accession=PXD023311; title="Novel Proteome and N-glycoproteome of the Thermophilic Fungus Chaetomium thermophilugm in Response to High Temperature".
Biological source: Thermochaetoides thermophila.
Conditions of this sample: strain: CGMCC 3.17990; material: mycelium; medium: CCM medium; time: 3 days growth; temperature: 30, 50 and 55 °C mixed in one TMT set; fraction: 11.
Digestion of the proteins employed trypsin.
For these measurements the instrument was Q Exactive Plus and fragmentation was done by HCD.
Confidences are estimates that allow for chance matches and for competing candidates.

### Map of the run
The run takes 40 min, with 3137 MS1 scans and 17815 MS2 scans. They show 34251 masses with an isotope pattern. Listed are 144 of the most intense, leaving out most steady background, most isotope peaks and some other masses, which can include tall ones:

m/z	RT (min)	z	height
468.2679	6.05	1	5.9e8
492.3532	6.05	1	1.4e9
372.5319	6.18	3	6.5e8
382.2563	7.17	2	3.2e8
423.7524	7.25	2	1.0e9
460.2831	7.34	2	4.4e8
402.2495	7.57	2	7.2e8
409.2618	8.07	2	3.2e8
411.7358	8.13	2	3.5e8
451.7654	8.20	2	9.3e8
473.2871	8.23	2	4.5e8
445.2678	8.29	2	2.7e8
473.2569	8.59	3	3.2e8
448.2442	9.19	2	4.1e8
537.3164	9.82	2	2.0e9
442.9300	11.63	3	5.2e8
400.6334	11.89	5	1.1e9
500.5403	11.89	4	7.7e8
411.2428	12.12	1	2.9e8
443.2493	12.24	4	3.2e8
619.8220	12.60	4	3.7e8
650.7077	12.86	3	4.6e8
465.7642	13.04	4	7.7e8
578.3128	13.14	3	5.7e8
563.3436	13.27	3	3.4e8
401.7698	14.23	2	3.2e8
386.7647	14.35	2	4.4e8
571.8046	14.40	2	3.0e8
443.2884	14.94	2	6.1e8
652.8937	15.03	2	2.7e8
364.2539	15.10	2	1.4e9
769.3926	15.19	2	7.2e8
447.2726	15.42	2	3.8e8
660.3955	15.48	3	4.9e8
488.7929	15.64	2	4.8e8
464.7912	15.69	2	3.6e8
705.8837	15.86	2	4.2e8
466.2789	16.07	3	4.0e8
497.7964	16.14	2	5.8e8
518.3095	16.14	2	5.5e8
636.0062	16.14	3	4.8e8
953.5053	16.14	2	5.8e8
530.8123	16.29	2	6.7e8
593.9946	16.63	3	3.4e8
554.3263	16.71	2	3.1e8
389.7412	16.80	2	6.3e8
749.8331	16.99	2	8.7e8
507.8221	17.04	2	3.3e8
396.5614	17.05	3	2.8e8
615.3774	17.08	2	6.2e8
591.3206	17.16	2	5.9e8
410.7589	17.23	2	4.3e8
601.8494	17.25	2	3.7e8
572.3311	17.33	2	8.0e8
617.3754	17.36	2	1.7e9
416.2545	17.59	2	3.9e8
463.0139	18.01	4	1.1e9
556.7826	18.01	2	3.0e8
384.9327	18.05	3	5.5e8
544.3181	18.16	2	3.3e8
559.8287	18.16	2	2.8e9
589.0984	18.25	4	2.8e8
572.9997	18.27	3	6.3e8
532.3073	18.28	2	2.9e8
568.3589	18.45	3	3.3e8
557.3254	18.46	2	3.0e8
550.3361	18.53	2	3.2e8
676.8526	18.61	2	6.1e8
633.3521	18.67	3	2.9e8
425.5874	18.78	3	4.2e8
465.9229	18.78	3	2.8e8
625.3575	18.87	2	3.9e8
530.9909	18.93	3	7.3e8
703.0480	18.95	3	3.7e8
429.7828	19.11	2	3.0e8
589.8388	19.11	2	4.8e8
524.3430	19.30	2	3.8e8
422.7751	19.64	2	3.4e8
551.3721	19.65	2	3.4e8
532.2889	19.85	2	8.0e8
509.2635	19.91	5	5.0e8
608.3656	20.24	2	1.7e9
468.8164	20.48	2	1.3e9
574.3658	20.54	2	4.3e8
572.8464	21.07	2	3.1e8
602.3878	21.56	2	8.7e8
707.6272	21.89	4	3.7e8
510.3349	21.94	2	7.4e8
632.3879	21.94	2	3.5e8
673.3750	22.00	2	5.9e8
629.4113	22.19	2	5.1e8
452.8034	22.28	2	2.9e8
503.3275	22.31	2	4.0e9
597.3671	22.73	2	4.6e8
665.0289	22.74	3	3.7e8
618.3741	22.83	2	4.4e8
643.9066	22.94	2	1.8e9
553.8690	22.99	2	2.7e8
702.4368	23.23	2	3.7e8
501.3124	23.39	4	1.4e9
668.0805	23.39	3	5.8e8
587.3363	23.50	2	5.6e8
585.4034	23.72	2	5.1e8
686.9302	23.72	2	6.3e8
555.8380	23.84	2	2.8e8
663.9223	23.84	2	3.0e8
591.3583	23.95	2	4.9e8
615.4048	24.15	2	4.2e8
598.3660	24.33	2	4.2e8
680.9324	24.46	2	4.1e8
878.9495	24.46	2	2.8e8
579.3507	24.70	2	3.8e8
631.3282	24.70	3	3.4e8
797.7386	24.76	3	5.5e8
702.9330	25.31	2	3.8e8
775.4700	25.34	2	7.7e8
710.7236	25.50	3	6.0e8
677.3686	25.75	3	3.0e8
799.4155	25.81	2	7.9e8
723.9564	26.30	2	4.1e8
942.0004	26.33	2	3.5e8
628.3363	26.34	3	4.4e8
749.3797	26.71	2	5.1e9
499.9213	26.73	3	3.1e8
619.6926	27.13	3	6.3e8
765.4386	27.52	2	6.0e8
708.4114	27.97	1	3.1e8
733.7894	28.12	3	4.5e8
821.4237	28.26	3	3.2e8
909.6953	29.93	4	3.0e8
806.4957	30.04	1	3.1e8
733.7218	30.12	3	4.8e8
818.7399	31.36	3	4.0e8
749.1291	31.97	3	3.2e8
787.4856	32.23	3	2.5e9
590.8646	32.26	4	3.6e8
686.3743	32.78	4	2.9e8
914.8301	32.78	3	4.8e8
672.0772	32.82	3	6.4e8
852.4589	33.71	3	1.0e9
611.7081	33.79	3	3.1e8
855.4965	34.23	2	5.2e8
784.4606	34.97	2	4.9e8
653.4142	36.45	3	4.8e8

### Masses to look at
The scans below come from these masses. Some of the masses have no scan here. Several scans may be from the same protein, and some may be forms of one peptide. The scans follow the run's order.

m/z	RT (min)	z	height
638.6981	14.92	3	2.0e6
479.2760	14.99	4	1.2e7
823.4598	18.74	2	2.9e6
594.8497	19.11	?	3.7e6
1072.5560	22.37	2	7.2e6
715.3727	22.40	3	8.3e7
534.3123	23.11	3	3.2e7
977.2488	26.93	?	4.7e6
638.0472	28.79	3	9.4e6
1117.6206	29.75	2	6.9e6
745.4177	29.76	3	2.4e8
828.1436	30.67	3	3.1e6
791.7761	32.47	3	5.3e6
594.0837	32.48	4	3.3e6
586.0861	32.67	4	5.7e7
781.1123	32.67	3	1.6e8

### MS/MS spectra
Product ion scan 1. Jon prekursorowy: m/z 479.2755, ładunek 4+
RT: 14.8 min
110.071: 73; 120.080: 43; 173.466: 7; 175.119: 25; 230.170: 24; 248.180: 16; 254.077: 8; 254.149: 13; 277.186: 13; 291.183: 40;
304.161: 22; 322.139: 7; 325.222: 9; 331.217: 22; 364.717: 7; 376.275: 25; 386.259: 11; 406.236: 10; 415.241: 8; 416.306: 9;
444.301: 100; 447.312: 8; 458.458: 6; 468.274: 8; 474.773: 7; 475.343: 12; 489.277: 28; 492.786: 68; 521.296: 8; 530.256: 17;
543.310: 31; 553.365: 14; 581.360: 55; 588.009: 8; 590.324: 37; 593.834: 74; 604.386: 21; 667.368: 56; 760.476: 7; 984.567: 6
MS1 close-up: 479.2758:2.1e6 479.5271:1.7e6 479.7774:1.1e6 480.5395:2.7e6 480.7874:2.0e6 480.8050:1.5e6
Best hit: (+229.16)-TLHFTTPK(+229.16)PEER
Probability: 99%
Could also be: none close
Protein: Probable Xaa-Pro aminopeptidase P (CTHT_0022480, G0S4E0, Chaetomium thermophilum)
Fragment matches: {"b2": 444.30, "y8++": 593.83, "imm. H": 110.07, "y6++": 492.79, "y9++": 667.37, "b3": 581.36, "imm. F": 120.08, "b3++": 291.18, "y7++": 543.31, "y1": 175.12, "tag ion": 230.17, "b1": 331.22, "y2": 304.16, "y4": 530.26, "a3": 553.37, "b5-H2O++": 406.24, "a2": 416.31, "b5++": 415.24, "precursor-H2O++++": 474.77, "b4++": 364.72, "y6": 984.57}

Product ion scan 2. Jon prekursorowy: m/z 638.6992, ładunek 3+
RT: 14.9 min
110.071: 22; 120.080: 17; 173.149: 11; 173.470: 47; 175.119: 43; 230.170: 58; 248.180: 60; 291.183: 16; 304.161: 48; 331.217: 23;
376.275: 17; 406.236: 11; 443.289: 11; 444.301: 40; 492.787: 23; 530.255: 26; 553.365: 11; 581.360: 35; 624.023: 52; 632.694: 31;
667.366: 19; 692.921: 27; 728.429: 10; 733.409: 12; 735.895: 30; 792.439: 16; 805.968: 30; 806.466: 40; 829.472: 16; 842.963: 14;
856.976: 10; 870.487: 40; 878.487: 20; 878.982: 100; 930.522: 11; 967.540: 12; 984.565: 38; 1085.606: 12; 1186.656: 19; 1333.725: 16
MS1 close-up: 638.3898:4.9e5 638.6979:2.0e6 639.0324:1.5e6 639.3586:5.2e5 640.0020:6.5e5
The same neutral mass as scan 1, in a different charge state and at about the same time. Shared peaks include that scan's b3, b3++, y1, y2, y4, y6, y6++ and y9++.
Best hit: (+229.16)-TLHFTTPK(+229.16)PEER
Probability: 99%
Could also be: none close
Protein: Probable Xaa-Pro aminopeptidase P (CTHT_0022480, G0S4E0, Chaetomium thermophilum)
Fragment matches: {"tag ion": 230.17, "y2": 304.16, "y1": 175.12, "b2": 444.30, "b11++": 870.49, "b10++ M+1": 806.47, "y6": 984.57, "b3": 581.36, "precursor-H2O+++": 632.69, "y10++": 735.90, "b10++": 805.97, "b8++": 692.92, "y4": 530.26, "b1": 331.22, "y6++": 492.79, "imm. H": 110.07, "y8": 1186.66, "y9++": 667.37, "imm. F": 120.08, "y11++": 792.44, "b3++": 291.18, "y9": 1333.73, "b5": 829.47, "y7": 1085.61, "y6-NH3": 967.54, "a3": 553.37, "b6": 930.52, "b5-H2O++": 406.24, "b4": 728.43}

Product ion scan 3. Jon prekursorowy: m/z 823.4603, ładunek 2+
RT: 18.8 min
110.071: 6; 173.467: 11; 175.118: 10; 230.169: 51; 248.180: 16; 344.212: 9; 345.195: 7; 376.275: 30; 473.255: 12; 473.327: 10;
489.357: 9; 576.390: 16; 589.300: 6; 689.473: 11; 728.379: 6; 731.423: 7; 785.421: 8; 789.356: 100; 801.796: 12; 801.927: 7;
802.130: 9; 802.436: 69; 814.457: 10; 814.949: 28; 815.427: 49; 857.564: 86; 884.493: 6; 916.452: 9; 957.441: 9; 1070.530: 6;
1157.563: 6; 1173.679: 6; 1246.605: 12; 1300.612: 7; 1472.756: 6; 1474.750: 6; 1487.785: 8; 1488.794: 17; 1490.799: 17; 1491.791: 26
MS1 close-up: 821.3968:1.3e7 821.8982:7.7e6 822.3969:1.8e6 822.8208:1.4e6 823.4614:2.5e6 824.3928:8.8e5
Best hit: (+229.16)-NESNDPALSLK(+229.16)
Probability: 99%
Could also be: none close
Protein: Uncharacterized protein (CTHT_0056150, G0SC70, Chaetomium thermophilum)
Fragment matches: {"b5": 789.36, "y6": 857.56, "tag ion": 230.17, "y1": 376.28, "precursor-NH3++": 814.95, "y3": 576.39, "b2": 473.26, "y4": 689.47, "precursor-H2O++": 814.46, "y2": 489.36, "b7": 957.44, "b1": 344.21, "b9": 1157.56, "b8": 1070.53}

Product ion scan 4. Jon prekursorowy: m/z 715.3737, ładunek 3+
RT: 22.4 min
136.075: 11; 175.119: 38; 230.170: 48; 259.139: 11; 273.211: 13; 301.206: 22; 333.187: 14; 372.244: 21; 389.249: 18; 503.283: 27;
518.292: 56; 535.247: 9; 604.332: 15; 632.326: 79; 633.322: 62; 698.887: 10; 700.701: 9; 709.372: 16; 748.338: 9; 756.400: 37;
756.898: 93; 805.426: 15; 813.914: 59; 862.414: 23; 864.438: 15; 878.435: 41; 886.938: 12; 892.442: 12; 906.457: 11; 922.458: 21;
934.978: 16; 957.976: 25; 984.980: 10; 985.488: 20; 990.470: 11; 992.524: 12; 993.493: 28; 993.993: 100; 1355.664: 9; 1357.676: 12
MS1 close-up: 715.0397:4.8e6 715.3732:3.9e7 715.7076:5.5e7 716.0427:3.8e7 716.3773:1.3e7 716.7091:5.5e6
Best hit: (+229.16)-AAMEPYFK(+229.16)DDELTR
Probability: 99%
Could also be: none close
Protein: Probable Xaa-Pro aminopeptidase P (CTHT_0022480, G0S4E0, Chaetomium thermophilum)
Fragment matches: {"y10++": 756.90, "b4": 632.33, "y5": 633.32, "b10++": 813.91, "y4": 518.29, "tag ion": 230.17, "b11++": 878.44, "y1": 175.12, "b9++": 756.40, "b3": 503.28, "b1": 301.21, "b2": 372.24, "y13++": 922.46, "y3": 389.25, "precursor-H2O+++": 709.37, "b12++": 934.98, "a4": 604.33, "a1": 273.21, "b6": 892.44, "y12++": 886.94, "y2-NH3": 259.14, "imm. Y": 136.08, "b8++": 698.89, "y6": 748.34}

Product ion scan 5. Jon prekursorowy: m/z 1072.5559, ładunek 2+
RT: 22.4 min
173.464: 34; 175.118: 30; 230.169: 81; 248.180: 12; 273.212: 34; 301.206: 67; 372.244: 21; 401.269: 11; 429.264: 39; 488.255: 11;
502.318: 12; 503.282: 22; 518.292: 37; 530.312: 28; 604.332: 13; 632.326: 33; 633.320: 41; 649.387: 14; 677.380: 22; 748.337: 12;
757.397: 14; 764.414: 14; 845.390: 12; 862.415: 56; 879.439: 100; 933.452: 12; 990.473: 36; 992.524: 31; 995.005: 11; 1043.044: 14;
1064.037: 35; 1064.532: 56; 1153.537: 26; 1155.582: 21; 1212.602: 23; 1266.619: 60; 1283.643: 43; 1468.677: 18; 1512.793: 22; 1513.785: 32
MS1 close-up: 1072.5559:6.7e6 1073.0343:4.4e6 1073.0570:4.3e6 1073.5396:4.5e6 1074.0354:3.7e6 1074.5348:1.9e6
Same neutral mass as scan 4, at another charge and at about the same time. Shared peaks include scan 4's b1, b2, b3, b4, y1, y4 and y5.
Best hit: (+229.16)-AAMEPYFK(+229.16)DDELTR
Probability: 99%
Could also be: none close
Protein: Probable Xaa-Pro aminopeptidase P (CTHT_0022480, G0S4E0, Chaetomium thermophilum)
Fragment matches: {"tag ion": 230.17, "b1": 301.21, "precursor-NH3++ M+1": 1064.53, "y5": 633.32, "y4": 518.29, "precursor-NH3++": 1064.04, "a1": 273.21, "b4": 632.33, "y10 M+1": 1513.79, "y1": 175.12, "b3": 503.28, "y10": 1512.79, "b2": 372.24, "a4": 604.33}

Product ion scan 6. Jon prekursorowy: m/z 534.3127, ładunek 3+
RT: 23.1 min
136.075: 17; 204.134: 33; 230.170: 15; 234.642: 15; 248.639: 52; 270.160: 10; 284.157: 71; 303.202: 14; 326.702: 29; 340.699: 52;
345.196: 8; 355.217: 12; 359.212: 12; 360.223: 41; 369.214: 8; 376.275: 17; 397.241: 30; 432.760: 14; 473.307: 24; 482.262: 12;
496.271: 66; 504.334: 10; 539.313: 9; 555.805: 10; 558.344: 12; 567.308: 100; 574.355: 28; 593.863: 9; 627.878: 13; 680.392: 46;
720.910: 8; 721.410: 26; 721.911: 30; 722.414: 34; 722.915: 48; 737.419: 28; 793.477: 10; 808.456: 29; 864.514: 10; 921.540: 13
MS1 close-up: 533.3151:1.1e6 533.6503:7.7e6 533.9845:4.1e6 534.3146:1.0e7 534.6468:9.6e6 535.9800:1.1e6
Best hit: unassigned

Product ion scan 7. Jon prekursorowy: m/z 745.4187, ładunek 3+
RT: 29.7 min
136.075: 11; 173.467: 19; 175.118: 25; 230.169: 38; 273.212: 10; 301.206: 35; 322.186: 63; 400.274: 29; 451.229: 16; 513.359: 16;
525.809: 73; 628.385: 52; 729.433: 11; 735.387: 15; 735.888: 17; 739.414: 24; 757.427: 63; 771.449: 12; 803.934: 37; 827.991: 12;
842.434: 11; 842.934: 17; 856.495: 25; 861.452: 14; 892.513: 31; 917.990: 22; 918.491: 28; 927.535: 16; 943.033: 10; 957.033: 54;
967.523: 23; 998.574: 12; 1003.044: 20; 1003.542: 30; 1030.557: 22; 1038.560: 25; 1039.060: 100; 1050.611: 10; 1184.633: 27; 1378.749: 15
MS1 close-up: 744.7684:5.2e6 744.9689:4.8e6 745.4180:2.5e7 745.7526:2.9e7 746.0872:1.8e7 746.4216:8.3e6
Best hit: (+229.16)-AVIDEVAAADK(+229.16)LEEFR
Probability: 99%
Could also be: none close
Protein: Probable Xaa-Pro aminopeptidase P (CTHT_0022480, G0S4E0, Chaetomium thermophilum)
Fragment matches: {"y6++": 525.81, "y2": 322.19, "b5": 757.43, "b14++": 957.03, "b4": 628.39, "tag ion": 230.17, "y12++": 803.93, "b1": 301.21, "b13++": 892.51, "b2": 400.27, "y14++ M+1": 918.49, "b10": 1184.63, "b6": 856.50, "y1": 175.12, "y11++": 739.41, "y15++": 967.52, "y14++": 917.99, "b7": 927.54, "y3": 451.23, "b3": 513.36, "y10": 1378.75, "y13++": 861.45, "b11++": 771.45, "b12++": 827.99, "b8": 998.57, "a5": 729.43, "a1": 273.21, "y6": 1050.61}

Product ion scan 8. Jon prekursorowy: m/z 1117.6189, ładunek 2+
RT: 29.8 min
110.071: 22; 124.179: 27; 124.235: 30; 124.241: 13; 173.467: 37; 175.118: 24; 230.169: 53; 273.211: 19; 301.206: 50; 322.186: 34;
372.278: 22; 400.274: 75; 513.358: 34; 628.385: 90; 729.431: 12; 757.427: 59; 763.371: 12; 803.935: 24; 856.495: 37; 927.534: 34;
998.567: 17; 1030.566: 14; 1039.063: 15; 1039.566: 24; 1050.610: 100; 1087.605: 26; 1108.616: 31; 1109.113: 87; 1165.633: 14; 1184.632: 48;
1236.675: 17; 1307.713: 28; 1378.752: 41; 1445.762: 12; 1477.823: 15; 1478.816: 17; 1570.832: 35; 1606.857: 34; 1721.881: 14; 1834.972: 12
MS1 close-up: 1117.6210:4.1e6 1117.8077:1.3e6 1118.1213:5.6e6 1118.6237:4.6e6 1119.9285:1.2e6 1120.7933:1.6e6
The same neutral mass as scan 7, at another charge and at about the same time. The peaks in common include scan 7's b7, b8, b10, y1, y2, y6, y10 and y12++.
Best hit: (+229.16)-AVIDEVAAADK(+229.16)LEEFR
Probability: 99%
Could also be: none close
Protein: Probable Xaa-Pro aminopeptidase P (CTHT_0022480, G0S4E0, Chaetomium thermophilum)
Fragment matches: {"y6": 1050.61, "b4": 628.39, "precursor-NH3++": 1109.11, "b2": 400.27, "b5": 757.43, "tag ion": 230.17, "b1": 301.21, "b10": 1184.63, "y10": 1378.75, "b6": 856.50, "y2": 322.19, "b7": 927.53, "y12": 1606.86, "b3": 513.36, "precursor-H2O++": 1108.62, "y9": 1307.71, "y12++": 803.94, "y1": 175.12, "a2": 372.28, "a1": 273.21, "y8": 1236.68, "y11 M+1": 1478.82, "b8": 998.57, "y11": 1477.82, "y13": 1721.88, "y7": 1165.63, "b15++": 1030.57, "y14": 1834.97, "a5": 729.43}

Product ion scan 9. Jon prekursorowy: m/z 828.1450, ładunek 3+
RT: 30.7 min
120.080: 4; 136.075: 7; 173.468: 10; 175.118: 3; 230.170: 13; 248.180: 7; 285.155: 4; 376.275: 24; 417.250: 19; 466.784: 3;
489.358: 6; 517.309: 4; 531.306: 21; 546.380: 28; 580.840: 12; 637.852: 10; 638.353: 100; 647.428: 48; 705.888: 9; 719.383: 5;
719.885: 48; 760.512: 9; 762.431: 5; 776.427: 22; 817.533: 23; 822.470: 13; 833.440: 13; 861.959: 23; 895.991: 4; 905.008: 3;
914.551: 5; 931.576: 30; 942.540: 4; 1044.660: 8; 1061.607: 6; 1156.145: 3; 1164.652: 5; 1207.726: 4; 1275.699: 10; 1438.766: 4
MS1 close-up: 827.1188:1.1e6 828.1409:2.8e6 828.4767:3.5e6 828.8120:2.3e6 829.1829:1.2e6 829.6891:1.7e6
Best hit: (+229.16)-K(+229.16)MDVEVDYLNGLTGLK(+229.16)
Probability: 99%
Could also be: none close
Protein: phenylalanine--tRNA ligase (CTHT_0024970, G0S5P2, Chaetomium thermophilum)
Fragment matches: {"b7++": 638.35, "y4": 647.43, "b8++": 719.89, "y7": 931.58, "y3": 546.38, "y1": 376.28, "y6": 817.53, "b11++": 861.96, "b9++": 776.43, "b5++": 531.31, "b3++": 417.25, "b10++": 833.44, "tag ion": 230.17, "precursor-NH3+++": 822.47, "b6++": 580.84, "b7": 1275.70, "y5": 760.51, "y8": 1044.66, "imm. Y": 136.08, "y2": 489.36, "b5": 1061.61, "b4-H2O": 914.55, "b8": 1438.77, "y9": 1207.73, "int. LNG": 285.16, "b4++": 466.78}

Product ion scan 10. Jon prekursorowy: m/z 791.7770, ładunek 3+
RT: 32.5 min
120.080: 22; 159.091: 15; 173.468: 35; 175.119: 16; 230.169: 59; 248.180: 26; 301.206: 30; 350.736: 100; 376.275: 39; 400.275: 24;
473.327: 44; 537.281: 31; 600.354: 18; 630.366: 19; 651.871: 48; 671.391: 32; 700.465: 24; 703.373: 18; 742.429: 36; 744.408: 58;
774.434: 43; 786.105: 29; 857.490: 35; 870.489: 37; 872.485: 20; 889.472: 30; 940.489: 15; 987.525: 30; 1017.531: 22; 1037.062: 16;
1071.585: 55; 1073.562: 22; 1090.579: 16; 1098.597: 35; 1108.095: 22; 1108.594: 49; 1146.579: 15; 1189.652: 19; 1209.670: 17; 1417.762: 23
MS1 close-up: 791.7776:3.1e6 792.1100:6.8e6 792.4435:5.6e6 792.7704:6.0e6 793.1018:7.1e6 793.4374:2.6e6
Best hit: (+229.16)-AVTENLVDIVW(+31.99)GDARPK(+229.16)
Probability: 85%
Could also be: something else (confidence 15%)
Protein: Probable Xaa-Pro aminopeptidase P (CTHT_0022480, G0S4E0, Chaetomium thermophilum)
Fragment matches: {"y4++": 350.74, "tag ion": 230.17, "b5": 744.41, "b8": 1071.59, "y9++": 651.87, "y2": 473.33, "y1": 376.28, "b6": 857.49, "y7-NH3++": 537.28, "y15++": 987.53, "b1": 301.21, "precursor-NH3+++": 786.11, "y4": 700.47, "b2": 400.28, "y10": 1417.76, "y7-NH3": 1073.56, "y13++": 872.49, "b4": 630.37, "y8": 1189.65, "y16++": 1037.06, "y7": 1090.58, "imm. W": 159.09}

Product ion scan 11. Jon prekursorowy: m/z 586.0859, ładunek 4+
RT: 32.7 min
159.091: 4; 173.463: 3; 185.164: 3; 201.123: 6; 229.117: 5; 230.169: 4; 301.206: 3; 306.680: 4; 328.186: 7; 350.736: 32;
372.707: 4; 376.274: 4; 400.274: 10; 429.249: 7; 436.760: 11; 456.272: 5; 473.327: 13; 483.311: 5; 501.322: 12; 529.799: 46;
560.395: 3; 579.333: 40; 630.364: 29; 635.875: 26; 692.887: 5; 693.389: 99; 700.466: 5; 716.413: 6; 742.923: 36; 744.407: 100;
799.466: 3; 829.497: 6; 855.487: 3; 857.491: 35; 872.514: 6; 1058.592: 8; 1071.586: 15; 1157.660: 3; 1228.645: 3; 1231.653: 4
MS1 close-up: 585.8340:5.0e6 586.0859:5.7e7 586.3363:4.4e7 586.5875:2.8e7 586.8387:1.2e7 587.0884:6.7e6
Compared with scan 10, this peptide measures about 31.99 Da lighter. Shared peaks include scan 10's b4, b5, b6, b8, y1, y2, y4 and y4++. Shifted by that mass, divided by the ion's charge: scan 10's y7 to 1058.59, y8 to 1157.66, y9++ to 635.88.
Best hit: (+229.16)-AVTENLVDIVWGDARPK(+229.16)
Probability: 99%
Could also be: none close
Protein: Probable Xaa-Pro aminopeptidase P (CTHT_0022480, G0S4E0, Chaetomium thermophilum)
Fragment matches: {"b5": 744.41, "y10++": 693.39, "y7++": 529.80, "y8++": 579.33, "y11++": 742.92, "b6": 857.49, "y4++": 350.74, "b4": 630.36, "y9++": 635.88, "b8": 1071.59, "y2": 473.33, "b3": 501.32, "y6++": 436.76, "b2": 400.27, "y7": 1058.59, "int. LVD": 328.19, "y6": 872.51, "a5": 716.41, "a6": 829.50, "int. VT": 201.12, "int. DI": 229.12, "y4": 700.47, "b3-H2O": 483.31, "imm. W": 159.09, "y1": 376.27, "tag ion": 230.17, "y6-NH3": 855.49, "y8": 1157.66, "b1": 301.21, "y12++": 799.47}

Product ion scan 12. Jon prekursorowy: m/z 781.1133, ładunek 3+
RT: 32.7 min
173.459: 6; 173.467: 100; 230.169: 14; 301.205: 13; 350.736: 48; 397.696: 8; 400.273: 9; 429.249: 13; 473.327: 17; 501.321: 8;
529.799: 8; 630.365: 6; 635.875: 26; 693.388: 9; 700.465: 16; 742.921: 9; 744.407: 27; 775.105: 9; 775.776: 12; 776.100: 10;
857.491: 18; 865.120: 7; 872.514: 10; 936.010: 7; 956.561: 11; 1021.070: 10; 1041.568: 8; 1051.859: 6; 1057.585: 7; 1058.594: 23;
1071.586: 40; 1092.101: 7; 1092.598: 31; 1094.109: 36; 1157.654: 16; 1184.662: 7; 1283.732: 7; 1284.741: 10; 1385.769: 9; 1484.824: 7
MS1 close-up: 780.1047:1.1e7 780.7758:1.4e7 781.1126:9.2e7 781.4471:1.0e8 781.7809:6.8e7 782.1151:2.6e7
Same neutral mass as scan 11, in a different charge state and at about the same time. The peaks in common include that scan's y4++, y6, y7, y7++, y8, y9++, y10++ and y11++.
Best hit: (+229.16)-AVTENLVDIVWGDARPK(+229.16)
Probability: 99%
Could also be: none close
Protein: Probable Xaa-Pro aminopeptidase P (CTHT_0022480, G0S4E0, Chaetomium thermophilum)
Fragment matches: {"y4++": 350.74, "b8": 1071.59, "b5": 744.41, "y9++": 635.88, "y7": 1058.59, "b6": 857.49, "y2": 473.33, "y8": 1157.65, "y4": 700.47, "tag ion": 230.17, "b1": 301.21, "b7": 956.56, "y6": 872.51, "b10 M+1": 1284.74, "y16++": 1021.07, "y10++": 693.39, "b2": 400.27, "y11++": 742.92, "y10": 1385.77, "precursor-H2O+++": 775.11, "y7++": 529.80, "b3": 501.32, "y7-NH3": 1041.57, "b9": 1184.66, "b10": 1283.73, "b4": 630.37}

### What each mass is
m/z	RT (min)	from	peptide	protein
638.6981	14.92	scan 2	(+229.16)-TLHFTTPK(+229.16)PEER	Probable Xaa-Pro aminopeptidase P (G0S4E0)
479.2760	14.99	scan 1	(+229.16)-TLHFTTPK(+229.16)PEER	Probable Xaa-Pro aminopeptidase P (G0S4E0)
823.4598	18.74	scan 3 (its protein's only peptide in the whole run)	(+229.16)-NESNDPALSLK(+229.16)	Uncharacterized protein (G0SC70) (rests on one peptide)
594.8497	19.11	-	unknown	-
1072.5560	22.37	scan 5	(+229.16)-AAMEPYFK(+229.16)DDELTR	Probable Xaa-Pro aminopeptidase P (G0S4E0)
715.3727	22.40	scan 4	(+229.16)-AAMEPYFK(+229.16)DDELTR	Probable Xaa-Pro aminopeptidase P (G0S4E0)
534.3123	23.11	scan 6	unknown	-
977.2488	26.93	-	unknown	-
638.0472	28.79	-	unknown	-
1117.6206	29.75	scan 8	(+229.16)-AVIDEVAAADK(+229.16)LEEFR	Probable Xaa-Pro aminopeptidase P (G0S4E0)
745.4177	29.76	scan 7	(+229.16)-AVIDEVAAADK(+229.16)LEEFR	Probable Xaa-Pro aminopeptidase P (G0S4E0)
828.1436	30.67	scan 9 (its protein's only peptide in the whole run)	(+229.16)-K(+229.16)MDVEVDYLNGLTGLK(+229.16)	phenylalanine--tRNA ligase (G0S5P2) (rests on one peptide)
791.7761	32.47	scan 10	(+229.16)-AVTENLVDIVW(+31.99)GDARPK(+229.16)	Probable Xaa-Pro aminopeptidase P (G0S4E0)
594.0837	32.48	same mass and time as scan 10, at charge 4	(+229.16)-AVTENLVDIVW(+31.99)GDARPK(+229.16)	Probable Xaa-Pro aminopeptidase P (G0S4E0)
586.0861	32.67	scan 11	(+229.16)-AVTENLVDIVWGDARPK(+229.16)	Probable Xaa-Pro aminopeptidase P (G0S4E0)
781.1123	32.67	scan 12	(+229.16)-AVTENLVDIVWGDARPK(+229.16)	Probable Xaa-Pro aminopeptidase P (G0S4E0)

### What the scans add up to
- Scans 1, 2, 4, 5, 7, 8, 10, 11 and 12: 4 peptides of Probable Xaa-Pro aminopeptidase P (CTHT_0022480, G0S4E0, Chaetomium thermophilum). These scans cover residues 240-256, 451-466, 526-537 and 691-704 of its 714 residues.